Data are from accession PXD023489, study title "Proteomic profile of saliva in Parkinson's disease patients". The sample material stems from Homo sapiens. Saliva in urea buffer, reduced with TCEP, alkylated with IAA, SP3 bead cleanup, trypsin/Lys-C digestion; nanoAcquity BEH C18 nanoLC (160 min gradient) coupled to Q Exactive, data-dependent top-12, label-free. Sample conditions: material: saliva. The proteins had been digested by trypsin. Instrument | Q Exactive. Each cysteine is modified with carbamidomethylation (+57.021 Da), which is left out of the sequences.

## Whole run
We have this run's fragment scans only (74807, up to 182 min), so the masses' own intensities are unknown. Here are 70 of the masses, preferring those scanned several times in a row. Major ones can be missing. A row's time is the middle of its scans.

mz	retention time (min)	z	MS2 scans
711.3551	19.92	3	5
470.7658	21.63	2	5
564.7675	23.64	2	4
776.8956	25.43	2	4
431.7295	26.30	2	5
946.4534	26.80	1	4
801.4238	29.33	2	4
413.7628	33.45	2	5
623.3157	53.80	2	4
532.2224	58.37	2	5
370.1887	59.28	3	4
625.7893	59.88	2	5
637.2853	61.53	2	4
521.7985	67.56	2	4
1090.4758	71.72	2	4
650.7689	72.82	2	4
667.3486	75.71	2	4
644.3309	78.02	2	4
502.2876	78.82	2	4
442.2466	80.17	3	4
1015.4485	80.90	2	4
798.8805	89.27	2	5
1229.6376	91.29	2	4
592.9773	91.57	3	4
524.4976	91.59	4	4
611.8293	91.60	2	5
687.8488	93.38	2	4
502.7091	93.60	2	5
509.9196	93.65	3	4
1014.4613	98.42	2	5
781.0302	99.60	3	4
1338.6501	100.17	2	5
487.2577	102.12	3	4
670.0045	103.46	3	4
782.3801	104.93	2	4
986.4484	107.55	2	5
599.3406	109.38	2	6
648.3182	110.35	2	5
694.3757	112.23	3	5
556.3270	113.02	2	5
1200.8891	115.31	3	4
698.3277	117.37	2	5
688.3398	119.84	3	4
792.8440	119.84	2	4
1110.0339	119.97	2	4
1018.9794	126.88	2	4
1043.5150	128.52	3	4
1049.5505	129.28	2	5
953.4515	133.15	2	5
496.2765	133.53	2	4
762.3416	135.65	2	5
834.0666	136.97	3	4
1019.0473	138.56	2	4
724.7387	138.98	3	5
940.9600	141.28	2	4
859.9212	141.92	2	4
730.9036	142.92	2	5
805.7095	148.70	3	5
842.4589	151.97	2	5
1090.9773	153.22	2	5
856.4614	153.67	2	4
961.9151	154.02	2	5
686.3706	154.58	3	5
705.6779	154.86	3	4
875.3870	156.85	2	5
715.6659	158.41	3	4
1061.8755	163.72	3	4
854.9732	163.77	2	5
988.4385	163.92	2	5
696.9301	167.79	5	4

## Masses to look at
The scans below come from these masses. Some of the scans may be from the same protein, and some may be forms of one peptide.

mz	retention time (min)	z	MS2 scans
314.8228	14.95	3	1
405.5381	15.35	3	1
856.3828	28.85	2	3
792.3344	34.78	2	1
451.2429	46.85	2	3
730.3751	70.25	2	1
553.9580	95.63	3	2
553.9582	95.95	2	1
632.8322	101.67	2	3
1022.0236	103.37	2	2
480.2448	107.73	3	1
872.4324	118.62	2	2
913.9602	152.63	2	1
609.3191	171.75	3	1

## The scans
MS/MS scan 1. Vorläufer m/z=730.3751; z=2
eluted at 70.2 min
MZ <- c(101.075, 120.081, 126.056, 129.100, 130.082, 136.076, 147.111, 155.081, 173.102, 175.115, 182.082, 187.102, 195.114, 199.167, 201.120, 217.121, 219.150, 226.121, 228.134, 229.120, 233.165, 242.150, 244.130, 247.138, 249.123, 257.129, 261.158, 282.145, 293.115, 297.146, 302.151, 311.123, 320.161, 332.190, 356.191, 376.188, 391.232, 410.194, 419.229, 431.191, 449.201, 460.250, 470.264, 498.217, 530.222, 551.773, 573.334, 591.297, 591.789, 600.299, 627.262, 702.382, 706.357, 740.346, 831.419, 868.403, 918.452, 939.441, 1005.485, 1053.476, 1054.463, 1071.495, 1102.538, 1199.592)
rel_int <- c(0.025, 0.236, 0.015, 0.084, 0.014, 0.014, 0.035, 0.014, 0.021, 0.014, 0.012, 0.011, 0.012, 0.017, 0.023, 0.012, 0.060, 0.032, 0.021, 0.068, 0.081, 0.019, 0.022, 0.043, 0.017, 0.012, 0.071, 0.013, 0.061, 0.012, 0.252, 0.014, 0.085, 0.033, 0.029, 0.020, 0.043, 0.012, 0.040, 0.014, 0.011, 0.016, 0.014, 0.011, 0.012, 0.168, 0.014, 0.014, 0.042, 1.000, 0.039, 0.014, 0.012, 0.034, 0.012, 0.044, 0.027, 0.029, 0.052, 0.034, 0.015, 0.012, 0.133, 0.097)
Top hit: LFPPSSEELQANK (prob. 0.99)
Protein: Immunoglobulin lambda-1 light chain (P0DOX8) (or a close relative)
Fragment assignments:
y1 147.111
y3 332.190
y4 460.250
y5 573.334
y6 702.382
y7 831.419
y8 918.452
y9 1005.485
y10 1102.538
y10(2+) 551.773
y11(2+) 600.299
b2 261.158
b11 1199.592
y2-NH3 244.130
y11-H2O(2+) 591.297
y11-NH3(2+) 591.789
a2 233.165
int PP 195.114
int LQ 242.150
int PPS 282.145
int PPSSE 498.217
int PPSSEE 627.262
immonium F 120.081

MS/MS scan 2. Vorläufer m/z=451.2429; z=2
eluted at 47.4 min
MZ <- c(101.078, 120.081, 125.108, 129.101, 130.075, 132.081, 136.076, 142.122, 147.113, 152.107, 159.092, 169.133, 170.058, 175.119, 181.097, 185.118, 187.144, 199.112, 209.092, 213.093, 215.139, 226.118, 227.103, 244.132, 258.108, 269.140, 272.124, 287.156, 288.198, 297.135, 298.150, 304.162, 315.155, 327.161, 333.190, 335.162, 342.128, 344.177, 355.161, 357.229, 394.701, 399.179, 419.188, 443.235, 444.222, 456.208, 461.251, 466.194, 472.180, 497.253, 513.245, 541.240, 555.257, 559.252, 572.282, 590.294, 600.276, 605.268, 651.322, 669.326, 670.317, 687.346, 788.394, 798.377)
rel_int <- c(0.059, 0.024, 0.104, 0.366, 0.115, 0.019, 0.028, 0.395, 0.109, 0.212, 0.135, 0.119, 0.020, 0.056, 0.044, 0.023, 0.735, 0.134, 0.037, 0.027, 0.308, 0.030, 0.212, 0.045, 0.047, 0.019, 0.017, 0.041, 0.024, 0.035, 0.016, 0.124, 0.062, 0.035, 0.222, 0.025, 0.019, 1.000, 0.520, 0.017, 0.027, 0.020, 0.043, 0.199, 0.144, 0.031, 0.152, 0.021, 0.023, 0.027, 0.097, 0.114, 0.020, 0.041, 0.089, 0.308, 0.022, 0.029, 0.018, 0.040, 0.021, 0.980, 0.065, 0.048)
Top hit: LTPEQWK (prob. 0.99)
Protein: Immunoglobulin lambda-1 light chain (P0DOX8) (or a close relative)
Fragment assignments:
y1 147.113
y2 333.190
y3 461.251
y4 590.294
y5 687.346
y5(2+) 344.177
y6 788.394
y6(2+) 394.701
b2 215.139
y1-H2O 129.101
y3-NH3 444.222
y4-H2O 572.282
y5-NH3 670.317
a2 187.144
int PE-H2O 209.092
int PE 227.103
int EQ 258.108
int PEQ 355.161
int TPEQ 456.208
int PEQW 541.240
immonium W 159.092

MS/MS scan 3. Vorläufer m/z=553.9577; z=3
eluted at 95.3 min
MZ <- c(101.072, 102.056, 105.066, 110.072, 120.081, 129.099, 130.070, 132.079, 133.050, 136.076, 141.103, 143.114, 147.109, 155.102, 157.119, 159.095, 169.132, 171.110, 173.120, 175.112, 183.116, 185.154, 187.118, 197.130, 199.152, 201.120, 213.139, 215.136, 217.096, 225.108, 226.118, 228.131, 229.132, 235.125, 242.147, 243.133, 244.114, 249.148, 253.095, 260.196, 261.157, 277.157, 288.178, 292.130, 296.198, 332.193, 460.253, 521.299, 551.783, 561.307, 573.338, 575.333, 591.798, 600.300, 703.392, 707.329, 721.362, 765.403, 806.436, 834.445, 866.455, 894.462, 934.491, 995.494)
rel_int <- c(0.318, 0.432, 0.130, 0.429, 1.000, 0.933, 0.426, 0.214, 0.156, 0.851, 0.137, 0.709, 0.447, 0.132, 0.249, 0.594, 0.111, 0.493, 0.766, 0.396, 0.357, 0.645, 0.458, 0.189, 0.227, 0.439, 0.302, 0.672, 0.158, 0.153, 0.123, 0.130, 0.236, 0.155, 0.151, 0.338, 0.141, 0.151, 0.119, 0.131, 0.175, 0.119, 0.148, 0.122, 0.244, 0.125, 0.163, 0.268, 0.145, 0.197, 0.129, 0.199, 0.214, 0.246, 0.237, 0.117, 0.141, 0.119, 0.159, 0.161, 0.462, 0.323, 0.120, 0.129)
Relative to scan 1, this peptide measures about 200.12 Da heavier. Shared peaks include that scan's y3, y4, y5 and y11(2+).
Top hit: VTLFPPSSEELQANK (prob. 0.98)
Protein: Immunoglobulin lambda-1 light chain (P0DOX8) (or a close relative)
Fragment assignments:
y2 261.157
y3 332.193
y4 460.253
y5 573.338
y11(2+) 600.300
b2-H2O 183.116
b3-H2O 296.198
immonium Q 101.072
immonium E 102.056
immonium F 120.081

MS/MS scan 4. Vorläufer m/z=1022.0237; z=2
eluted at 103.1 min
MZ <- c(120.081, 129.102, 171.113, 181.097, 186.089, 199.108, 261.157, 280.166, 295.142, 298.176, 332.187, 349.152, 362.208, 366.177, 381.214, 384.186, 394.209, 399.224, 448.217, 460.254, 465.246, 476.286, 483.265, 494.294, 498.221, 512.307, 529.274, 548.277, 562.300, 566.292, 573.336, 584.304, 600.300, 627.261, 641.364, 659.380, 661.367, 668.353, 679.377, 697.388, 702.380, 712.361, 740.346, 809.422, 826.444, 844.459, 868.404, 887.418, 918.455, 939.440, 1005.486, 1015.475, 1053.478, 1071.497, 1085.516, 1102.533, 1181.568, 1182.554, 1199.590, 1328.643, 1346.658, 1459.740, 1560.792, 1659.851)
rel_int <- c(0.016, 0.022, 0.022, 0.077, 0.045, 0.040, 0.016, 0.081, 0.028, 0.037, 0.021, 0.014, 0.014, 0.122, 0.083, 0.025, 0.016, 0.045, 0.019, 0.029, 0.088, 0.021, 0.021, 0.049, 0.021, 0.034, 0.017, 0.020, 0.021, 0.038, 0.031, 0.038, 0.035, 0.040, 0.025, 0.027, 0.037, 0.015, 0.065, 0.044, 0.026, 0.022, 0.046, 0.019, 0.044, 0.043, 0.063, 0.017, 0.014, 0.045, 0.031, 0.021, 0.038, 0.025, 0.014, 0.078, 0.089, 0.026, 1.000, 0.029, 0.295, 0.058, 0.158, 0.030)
Against scan 3, the neutral mass is about 383.18 Da heavier. Shared peaks include scan 3's y2, y4, y5 and y11(2+).
Top hit: ANPTVTLFPPSSEELQANK (prob. 0.99)
Protein: Immunoglobulin lambda-1 light chain (P0DOX8) (or a close relative)
Fragment assignments:
y2 261.157
y4 460.254
y5 573.336
y6 702.380
y8 918.455
y9 1005.486
y10 1102.533
y11 1199.590
y11(2+) 600.300
y12 1346.658
y13 1459.740
y14 1560.792
y15 1659.851
b2 186.089
b4 384.186
b6 584.304
b7 697.388
b8 844.459
y1-H2O 129.102
y10-NH3 1085.516
y11-H2O 1181.568
y11-NH3 1182.554
y12-H2O 1328.643
b4-H2O 366.177
b5-H2O 465.246
b6-H2O 566.292
b7-H2O 679.377
b8-H2O 826.444
int PT-CO 171.113
int PT-H2O 181.097
int PT 199.108
int PTV-H2O 280.166
int PTV 298.176
int TLF 362.208
int PTVT 399.224
int PPSSE 498.221
int PTVTL 512.307
int PPSSEE 627.261
int PTVTLF 659.380
immonium F 120.081

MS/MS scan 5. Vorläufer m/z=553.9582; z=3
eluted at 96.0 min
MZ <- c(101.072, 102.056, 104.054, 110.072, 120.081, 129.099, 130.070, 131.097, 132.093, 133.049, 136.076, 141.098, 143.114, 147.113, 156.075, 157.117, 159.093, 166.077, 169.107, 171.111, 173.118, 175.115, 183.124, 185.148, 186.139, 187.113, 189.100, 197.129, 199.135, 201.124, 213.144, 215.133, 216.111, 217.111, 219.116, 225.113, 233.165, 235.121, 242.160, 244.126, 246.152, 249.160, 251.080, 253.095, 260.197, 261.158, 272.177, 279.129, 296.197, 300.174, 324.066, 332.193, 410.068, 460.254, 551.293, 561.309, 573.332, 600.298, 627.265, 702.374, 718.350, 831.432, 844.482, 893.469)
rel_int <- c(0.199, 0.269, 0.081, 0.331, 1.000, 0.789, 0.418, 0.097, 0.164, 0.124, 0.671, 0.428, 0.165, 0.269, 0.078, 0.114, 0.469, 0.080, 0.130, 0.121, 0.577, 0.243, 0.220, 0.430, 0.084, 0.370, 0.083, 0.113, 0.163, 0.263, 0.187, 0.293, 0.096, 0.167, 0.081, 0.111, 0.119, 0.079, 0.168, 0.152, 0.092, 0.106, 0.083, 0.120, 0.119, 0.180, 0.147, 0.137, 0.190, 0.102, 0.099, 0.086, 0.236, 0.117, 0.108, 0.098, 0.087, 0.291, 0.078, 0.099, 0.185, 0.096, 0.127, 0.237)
The same precursor as scan 3. The peaks in common include scan 3's y2, y3, y4, y5 and y11(2+).
Top hit: VTLFPPSSEELQANK (prob. 0.99)
Protein: Immunoglobulin lambda-1 light chain (P0DOX8) (or a close relative)
Fragment assignments:
y1 147.113
y2 261.158
y3 332.193
y4 460.254
y5 573.332
y6 702.374
y7 831.432
y11(2+) 600.298
b2 201.124
y2-NH3 244.126
b3-H2O 296.197
int PPSSEE 627.265
immonium Q 101.072
immonium E 102.056
immonium F 120.081

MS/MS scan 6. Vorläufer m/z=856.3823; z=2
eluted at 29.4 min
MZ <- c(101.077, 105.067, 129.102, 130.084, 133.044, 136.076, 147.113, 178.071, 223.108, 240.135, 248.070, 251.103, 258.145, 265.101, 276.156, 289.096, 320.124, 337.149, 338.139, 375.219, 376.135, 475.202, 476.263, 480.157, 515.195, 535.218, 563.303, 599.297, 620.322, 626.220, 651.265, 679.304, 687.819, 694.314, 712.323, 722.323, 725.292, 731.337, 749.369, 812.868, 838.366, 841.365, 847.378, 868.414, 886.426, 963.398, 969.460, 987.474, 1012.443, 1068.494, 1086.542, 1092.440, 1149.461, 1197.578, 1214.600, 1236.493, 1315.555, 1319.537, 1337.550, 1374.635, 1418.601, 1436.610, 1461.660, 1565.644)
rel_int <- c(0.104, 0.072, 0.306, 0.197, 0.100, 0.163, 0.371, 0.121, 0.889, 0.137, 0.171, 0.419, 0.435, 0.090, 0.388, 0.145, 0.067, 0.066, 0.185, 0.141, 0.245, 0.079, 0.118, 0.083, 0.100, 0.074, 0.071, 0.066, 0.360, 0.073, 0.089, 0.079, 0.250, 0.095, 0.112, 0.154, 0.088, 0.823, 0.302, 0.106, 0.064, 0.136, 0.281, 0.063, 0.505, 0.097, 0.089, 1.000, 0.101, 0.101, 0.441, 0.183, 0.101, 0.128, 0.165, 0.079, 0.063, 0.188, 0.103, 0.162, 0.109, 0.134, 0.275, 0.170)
Top hit: SYSCQVTHEGSTVEK (prob. 0.99)
Protein: Immunoglobulin lambda-1 light chain (P0DOX8) (or a close relative)
Fragment assignments:
y1 147.113
y2 276.156
y3 375.219
y5 563.303
y6 620.322
y7 749.369
y8 886.426
y9 987.474
y10 1086.542
y11 1214.600
y12 1374.635
y12(2+) 687.819
y13 1461.660
y13(2+) 731.337
y14(2+) 812.868
b2 251.103
b3 338.139
b5 626.220
b6 725.292
b8 963.398
b9 1092.440
b10 1149.461
b11 1236.493
b12 1337.550
b13 1436.610
b14 1565.644
y1-H2O 129.102
y1-NH3 130.084
y2-H2O 258.145
y8-H2O 868.414
y9-H2O 969.460
y11-NH3 1197.578
y11-NH3(2+) 599.297
y12-NH3(2+) 679.304
y13-H2O(2+) 722.323
b3-H2O 320.124
b4-H2O 480.157
b12-H2O 1319.537
b13-H2O 1418.601
a2 223.108
prec-H2O(2+) 847.378
int SC 248.070
int CQ 289.096
immonium C(cam) 133.044
immonium Y 136.076

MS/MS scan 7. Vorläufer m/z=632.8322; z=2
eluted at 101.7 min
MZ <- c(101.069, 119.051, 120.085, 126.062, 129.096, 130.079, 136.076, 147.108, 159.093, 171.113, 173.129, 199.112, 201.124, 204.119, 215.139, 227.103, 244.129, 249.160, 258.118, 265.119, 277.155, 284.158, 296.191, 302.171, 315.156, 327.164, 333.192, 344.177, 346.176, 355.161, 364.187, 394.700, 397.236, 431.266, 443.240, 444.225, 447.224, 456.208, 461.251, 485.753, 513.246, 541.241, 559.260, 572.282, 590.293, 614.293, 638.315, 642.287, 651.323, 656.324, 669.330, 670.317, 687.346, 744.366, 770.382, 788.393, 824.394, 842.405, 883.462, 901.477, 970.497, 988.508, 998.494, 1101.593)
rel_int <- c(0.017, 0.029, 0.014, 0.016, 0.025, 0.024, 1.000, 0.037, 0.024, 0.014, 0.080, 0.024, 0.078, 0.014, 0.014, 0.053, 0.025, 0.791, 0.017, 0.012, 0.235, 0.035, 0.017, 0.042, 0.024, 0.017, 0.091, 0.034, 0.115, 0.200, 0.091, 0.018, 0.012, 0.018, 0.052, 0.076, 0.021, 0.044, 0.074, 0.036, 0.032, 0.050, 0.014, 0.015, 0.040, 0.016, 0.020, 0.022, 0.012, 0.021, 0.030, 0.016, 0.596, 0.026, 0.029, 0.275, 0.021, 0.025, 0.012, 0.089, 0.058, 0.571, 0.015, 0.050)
Relative to scan 2, this peptide measures about 363.18 Da heavier. Recurring here: scan 2's y2, y3, y4, y5, y5(2+), y6 and y6(2+).
Top hit: YLSLTPEQWK (prob. 0.99)
Protein: Immunoglobulin lambda-1 light chain (P0DOX8) (or a close relative)
Fragment assignments:
y2 333.192
y3 461.251
y4 590.293
y5 687.346
y5(2+) 344.177
y6 788.393
y6(2+) 394.700
y7 901.477
y8 988.508
y9 1101.593
b2 277.155
b3 364.187
y3-H2O 443.240
y3-NH3 444.225
y4-H2O 572.282
y5-H2O 669.330
y5-NH3 670.317
y6-H2O 770.382
y7-H2O 883.462
y8-H2O 970.497
y8-H2O(2+) 485.753
b3-H2O 346.176
a2 249.160
int LS-CO 173.129
int LS 201.124
int LT 215.139
int PE 227.103
int SLT-H2O 284.158
int SLT 302.171
int PEQ 355.161
int TPEQ 456.208
int PEQW 541.241
immonium Y 136.076
immonium W 159.093

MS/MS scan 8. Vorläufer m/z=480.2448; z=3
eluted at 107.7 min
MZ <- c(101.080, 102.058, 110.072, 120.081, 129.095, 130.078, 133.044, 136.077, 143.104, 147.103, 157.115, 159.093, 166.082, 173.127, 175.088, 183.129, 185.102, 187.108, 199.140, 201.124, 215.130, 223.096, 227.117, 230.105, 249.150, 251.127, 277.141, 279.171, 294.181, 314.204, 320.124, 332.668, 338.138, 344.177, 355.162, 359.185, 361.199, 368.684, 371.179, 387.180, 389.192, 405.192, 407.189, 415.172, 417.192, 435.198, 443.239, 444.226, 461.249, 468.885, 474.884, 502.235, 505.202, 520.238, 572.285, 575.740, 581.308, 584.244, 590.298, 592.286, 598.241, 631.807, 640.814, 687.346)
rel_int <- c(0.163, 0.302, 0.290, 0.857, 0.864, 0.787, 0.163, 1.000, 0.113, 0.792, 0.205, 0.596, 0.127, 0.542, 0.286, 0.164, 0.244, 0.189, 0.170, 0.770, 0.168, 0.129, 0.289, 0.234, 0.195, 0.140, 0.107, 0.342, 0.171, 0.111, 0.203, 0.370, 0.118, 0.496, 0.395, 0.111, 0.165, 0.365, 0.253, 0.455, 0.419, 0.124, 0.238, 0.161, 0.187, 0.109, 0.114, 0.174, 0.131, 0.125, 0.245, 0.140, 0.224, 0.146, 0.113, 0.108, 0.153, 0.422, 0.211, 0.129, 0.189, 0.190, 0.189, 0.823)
Compared with scan 7, the neutral mass is about 174.06 Da heavier. Recurring here: that scan's y3, y4, y5 and y5(2+).
Top hit: SSYLSLTPEQWK (prob. 0.70)
Protein: Immunoglobulin lambda-1 light chain (P0DOX8) (or a close relative), if the peptide is right
Fragment assignments:
y3 461.249
y4 590.298
y5 687.346
y5(2+) 344.177
b3 338.138
y3-H2O 443.239
y3-NH3 444.226
y4-H2O 572.285
b3-H2O 320.124
b5-H2O 520.238
int PEQ 355.162
immonium Y 136.077
immonium W 159.093

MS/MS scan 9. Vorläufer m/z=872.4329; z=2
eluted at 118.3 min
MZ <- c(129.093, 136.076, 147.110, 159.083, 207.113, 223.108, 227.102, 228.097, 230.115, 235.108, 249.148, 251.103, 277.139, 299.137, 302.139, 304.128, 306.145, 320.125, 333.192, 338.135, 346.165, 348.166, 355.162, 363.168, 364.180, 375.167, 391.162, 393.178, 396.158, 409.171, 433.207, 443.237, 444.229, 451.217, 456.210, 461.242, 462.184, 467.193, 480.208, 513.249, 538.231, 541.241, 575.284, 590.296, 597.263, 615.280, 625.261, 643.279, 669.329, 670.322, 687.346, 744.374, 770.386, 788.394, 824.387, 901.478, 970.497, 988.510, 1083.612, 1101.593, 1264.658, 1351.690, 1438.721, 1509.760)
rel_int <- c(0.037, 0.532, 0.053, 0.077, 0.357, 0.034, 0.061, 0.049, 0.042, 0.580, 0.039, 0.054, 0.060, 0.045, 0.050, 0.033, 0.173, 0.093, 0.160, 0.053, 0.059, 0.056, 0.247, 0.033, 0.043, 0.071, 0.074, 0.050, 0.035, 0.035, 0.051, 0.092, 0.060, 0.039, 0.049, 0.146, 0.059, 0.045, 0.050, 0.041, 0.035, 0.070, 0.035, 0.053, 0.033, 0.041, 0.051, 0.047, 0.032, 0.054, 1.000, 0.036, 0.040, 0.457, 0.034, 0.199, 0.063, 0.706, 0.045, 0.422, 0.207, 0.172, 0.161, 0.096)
Against scan 7, the neutral mass is about 479.20 Da heavier. Recurring here: that scan's y2, y4, y5, y6, y7, y8 and y9.
Top hit: YAASSYLSLTPEQWK (prob. 0.99)
Protein: Immunoglobulin lambda-1 light chain (P0DOX8) (or a close relative)
Fragment assignments:
y2 333.192
y4 590.296
y5 687.346
y6 788.394
y7 901.478
y8 988.510
y9 1101.593
y10 1264.658
y11 1351.690
y12 1438.721
y13 1509.760
b2 235.108
b3 306.145
b4 393.178
b5 480.208
y3-H2O 443.237
y3-NH3 444.229
y5-H2O 669.329
y5-NH3 670.322
y6-H2O 770.386
y8-H2O 970.497
b4-H2O 375.167
b6-H2O 625.261
a2 207.113
int SY-CO 223.108
int PE 227.102
int AAS 230.115
int SY 251.103
int SSY-H2O 320.125
int SSY 338.135
int PEQ 355.162
int ASSY 409.171
int SSYL 451.217
int TPEQ 456.210
int PEQW 541.241
immonium Y 136.076

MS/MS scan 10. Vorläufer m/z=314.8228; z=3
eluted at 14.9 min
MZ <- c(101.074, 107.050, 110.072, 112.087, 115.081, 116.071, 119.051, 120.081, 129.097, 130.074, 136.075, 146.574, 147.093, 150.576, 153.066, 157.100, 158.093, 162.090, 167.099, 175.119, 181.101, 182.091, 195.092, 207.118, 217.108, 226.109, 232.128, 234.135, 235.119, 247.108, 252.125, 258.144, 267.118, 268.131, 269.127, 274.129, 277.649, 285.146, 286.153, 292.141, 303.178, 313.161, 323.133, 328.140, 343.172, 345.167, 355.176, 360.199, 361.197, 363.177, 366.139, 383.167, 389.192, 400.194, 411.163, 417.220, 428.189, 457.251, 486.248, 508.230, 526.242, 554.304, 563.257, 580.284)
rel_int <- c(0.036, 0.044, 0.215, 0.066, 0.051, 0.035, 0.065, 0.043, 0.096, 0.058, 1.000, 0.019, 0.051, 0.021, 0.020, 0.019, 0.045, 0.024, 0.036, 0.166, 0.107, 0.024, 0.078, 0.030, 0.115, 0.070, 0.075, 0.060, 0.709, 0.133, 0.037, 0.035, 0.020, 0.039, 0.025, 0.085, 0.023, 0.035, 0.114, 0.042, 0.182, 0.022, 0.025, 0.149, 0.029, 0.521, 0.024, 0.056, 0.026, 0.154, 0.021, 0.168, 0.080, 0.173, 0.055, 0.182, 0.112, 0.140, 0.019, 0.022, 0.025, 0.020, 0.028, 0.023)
Top hit: HPQYNQR (prob. 0.99)
Protein: Cathepsin G (CTSG, P08311)
Fragment assignments:
y1 175.119
y2 303.178
y3 417.220
y4 580.284
b2 235.119
b3 363.177
b3(2+) 182.091
b4 526.242
y1-NH3 158.093
y2-NH3 286.153
y3-NH3 400.194
y4-NH3 563.257
b2-H2O 217.108
b3-H2O 345.167
b4-H2O 508.230
immonium H 110.072
immonium R-NH3 112.087
immonium Y 136.075

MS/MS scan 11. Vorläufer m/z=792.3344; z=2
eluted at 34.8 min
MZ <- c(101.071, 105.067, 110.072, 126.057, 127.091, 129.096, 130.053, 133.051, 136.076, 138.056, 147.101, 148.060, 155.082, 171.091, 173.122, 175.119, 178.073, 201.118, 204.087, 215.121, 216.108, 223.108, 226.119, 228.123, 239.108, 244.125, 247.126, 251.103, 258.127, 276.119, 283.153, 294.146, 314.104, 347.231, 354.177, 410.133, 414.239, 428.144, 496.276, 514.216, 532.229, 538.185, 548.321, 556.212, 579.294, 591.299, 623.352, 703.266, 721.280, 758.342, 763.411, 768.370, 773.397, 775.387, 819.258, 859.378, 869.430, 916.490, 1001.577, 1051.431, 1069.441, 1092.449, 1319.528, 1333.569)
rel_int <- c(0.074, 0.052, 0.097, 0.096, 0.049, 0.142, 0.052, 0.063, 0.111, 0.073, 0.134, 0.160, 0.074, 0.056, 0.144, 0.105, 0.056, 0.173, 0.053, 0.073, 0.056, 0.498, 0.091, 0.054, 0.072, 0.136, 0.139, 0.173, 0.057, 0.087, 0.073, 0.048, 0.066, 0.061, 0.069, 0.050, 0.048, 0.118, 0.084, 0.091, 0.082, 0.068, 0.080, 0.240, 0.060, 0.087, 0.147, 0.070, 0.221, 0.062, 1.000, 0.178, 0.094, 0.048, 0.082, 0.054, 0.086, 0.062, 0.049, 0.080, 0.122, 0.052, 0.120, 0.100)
Relative to scan 6, the neutral mass is about 128.10 Da lighter. Shared peaks include scan 6's b2 and b9. Shifted by that mass: that scan's y2 to 148.060 (y1 here), y3 to 247.126 (y2 here), y9 to 859.378 (y8 here), y13 to 1333.569 (y12 here).
Top hit: SYSCQVTHEGSTVE (prob. 0.85)
Protein: Immunoglobulin lambda-1 light chain (P0DOX8) (or a close relative)
Fragment assignments:
y1 148.060
y2 247.126
y8 859.378
y12 1333.569
b2 251.103
b9 1092.449
b12-H2O 1319.528
a2 223.108
immonium Q 101.071
immonium H 110.072
immonium Y 136.076

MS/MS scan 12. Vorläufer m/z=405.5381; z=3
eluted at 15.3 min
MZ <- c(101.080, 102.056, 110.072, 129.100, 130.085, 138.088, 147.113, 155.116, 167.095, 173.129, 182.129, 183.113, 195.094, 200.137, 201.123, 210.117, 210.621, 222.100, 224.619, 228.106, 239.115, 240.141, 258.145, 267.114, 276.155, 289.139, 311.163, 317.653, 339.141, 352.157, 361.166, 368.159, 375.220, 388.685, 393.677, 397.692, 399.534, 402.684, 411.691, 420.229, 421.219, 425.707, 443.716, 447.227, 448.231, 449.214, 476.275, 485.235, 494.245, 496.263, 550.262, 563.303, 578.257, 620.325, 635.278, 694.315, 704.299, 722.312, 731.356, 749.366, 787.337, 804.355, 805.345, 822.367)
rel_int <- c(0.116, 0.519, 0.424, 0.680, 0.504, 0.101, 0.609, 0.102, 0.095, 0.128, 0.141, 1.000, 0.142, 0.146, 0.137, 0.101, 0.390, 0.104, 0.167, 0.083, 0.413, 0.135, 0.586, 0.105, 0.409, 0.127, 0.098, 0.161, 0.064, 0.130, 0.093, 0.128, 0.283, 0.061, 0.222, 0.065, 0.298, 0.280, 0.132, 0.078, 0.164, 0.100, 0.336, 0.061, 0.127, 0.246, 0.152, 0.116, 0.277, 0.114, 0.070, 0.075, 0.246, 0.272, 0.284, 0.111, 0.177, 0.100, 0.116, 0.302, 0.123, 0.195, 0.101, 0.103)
Against scan 6, this peptide measures about 497.16 Da lighter. The peaks in common include that scan's y1, y2, y3, y5, y6 and y7.
Top hit: QVTHEGSTVEK (prob. 0.99)
Protein: Immunoglobulin lambda-1 light chain (P0DOX8) (or a close relative)
Fragment assignments:
y1 147.113
y2 276.155
y3 375.220
y4 476.275
y5 563.303
y6 620.325
y7 749.366
y8(2+) 443.716
y9(2+) 494.245
y1-NH3 130.085
y2-H2O 258.145
y7-H2O 731.356
y9-H2O(2+) 485.235
b4-H2O 448.231
b4-NH3 449.214
b4-H2O(2+) 224.619
b5-NH3 578.257
b5-H2O(2+) 289.139
b6-NH3 635.278
b6-H2O(2+) 317.653
b7-NH3 722.312
b7-H2O(2+) 361.166
b8-H2O 822.367
b8-H2O(2+) 411.691
a2 200.137
prec-H2O(3+) 399.534
int VT-CO 173.129
int VT-H2O 183.113
int VT 201.123
int TH 239.115
int THE 368.159
immonium E 102.056
immonium H 110.072

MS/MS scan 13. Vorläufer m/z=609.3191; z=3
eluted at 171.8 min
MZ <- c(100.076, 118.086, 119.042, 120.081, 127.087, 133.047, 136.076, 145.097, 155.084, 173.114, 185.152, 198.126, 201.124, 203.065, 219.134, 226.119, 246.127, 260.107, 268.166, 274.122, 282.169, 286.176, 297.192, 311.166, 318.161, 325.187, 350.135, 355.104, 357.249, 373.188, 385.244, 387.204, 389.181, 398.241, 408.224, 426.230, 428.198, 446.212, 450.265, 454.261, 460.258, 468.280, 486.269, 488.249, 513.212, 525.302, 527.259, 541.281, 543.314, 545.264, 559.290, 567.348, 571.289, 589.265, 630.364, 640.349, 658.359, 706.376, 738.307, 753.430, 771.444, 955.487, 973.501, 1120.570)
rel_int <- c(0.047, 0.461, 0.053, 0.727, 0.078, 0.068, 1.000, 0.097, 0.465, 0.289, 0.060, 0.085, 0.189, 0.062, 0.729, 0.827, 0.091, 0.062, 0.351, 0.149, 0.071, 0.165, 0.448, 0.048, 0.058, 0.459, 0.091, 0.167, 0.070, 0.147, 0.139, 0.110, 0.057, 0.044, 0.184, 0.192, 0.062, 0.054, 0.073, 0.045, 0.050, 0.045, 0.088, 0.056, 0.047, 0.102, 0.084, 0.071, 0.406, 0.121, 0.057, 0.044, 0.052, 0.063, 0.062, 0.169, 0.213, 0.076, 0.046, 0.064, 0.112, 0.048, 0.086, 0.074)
Top hit: ATLVCLISDFYPGAVTV (prob. 0.99)
Protein: Immunoglobulin lambda-1 light chain (P0DOX8) (or a close relative)
Fragment assignments:
y1 118.086
y2 219.134
y6 543.314
y7 706.376
b3 286.176
b4 385.244
b6 658.359
b7 771.444
b9 973.501
b10 1120.570
y1-H2O 100.076
y2-H2O 201.124
y6-H2O 525.302
b2-H2O 155.084
b3-H2O 268.166
b5-H2O 527.259
b6-H2O 640.349
b7-H2O 753.430
b9-H2O 955.487
a2 145.097
a4 357.249
a6 630.364
int SD 203.065
int PGA 226.119
int CL-CO 246.127
int VC 260.107
int CL 274.122
int PGAV 325.187
int SDF 350.135
int LVC 373.188
int CLI 387.204
int YPGA 389.181
immonium F 120.081
immonium Y 136.076

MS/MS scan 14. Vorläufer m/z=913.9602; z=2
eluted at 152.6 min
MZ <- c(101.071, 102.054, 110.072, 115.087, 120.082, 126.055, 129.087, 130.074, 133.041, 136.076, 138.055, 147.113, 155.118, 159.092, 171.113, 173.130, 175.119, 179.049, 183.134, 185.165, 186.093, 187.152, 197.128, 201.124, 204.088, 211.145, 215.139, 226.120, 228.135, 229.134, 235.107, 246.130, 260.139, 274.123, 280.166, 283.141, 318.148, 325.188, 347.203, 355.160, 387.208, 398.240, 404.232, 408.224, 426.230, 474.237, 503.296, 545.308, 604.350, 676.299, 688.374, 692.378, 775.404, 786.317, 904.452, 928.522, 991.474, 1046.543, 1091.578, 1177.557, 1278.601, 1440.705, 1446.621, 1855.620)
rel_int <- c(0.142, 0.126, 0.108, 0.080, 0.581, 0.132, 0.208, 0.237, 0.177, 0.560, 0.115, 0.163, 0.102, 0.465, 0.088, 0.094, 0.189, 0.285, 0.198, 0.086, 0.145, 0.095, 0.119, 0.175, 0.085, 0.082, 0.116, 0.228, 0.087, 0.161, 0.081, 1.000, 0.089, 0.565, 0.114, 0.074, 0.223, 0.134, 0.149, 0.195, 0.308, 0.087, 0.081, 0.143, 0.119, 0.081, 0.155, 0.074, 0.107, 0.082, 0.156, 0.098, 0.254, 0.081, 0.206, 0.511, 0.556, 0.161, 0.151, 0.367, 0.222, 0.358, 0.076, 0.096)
Top hit: CLISDFYPGAVTVAWK (prob. 0.99)
Protein: Immunoglobulin lambda-1 light chain (P0DOX8) (or a close relative)
Fragment assignments:
y1 147.113
y3 404.232
y4 503.296
y5 604.350
y9 928.522
y10 1091.578
y13 1440.705
b2 274.123
b3 387.208
b4 474.237
a1 133.041
a2 246.130
int AV 171.113
int IS-CO 173.130
int IS 201.124
int PGA 226.120
int GAV 228.135
int PGAV 325.188
immonium F 120.082
immonium Y 136.076
immonium W 159.092

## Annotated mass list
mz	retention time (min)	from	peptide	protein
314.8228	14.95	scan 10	HPQYNQR	CTSG
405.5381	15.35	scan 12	QVTHEGSTVEK	Immunoglobulin lambda-1 light chain (P0DOX8) (or a close relative)
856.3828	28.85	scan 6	SYSCQVTHEGSTVEK	Immunoglobulin lambda-1 light chain (P0DOX8) (or a close relative)
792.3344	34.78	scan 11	SYSCQVTHEGSTVE	Immunoglobulin lambda-1 light chain (P0DOX8) (or a close relative)
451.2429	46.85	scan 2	LTPEQWK	Immunoglobulin lambda-1 light chain (P0DOX8) (or a close relative)
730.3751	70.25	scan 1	LFPPSSEELQANK	Immunoglobulin lambda-1 light chain (P0DOX8) (or a close relative)
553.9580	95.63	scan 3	VTLFPPSSEELQANK	Immunoglobulin lambda-1 light chain (P0DOX8) (or a close relative)
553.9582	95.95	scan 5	VTLFPPSSEELQANK	Immunoglobulin lambda-1 light chain (P0DOX8) (or a close relative)
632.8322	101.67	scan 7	YLSLTPEQWK	Immunoglobulin lambda-1 light chain (P0DOX8) (or a close relative)
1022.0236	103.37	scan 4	ANPTVTLFPPSSEELQANK	Immunoglobulin lambda-1 light chain (P0DOX8) (or a close relative)
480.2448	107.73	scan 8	SSYLSLTPEQWK (uncertain)	Immunoglobulin lambda-1 light chain (P0DOX8) (or a close relative), if the peptide is right
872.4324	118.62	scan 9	YAASSYLSLTPEQWK	Immunoglobulin lambda-1 light chain (P0DOX8) (or a close relative)
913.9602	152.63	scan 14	CLISDFYPGAVTVAWK	Immunoglobulin lambda-1 light chain (P0DOX8) (or a close relative)
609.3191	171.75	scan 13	ATLVCLISDFYPGAVTV	Immunoglobulin lambda-1 light chain (P0DOX8) (or a close relative)

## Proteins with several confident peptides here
- Scans 1, 2, 3, 4, 5, 6, 7, 9, 11, 12, 13 and 14: 11 peptides of Immunoglobulin lambda-1 light chain (P0DOX8). These scans cover residues 115-153, 176-190 and 194-208 of its 216 residues. Each could also come from a close relative. Scan 8 may belong here too.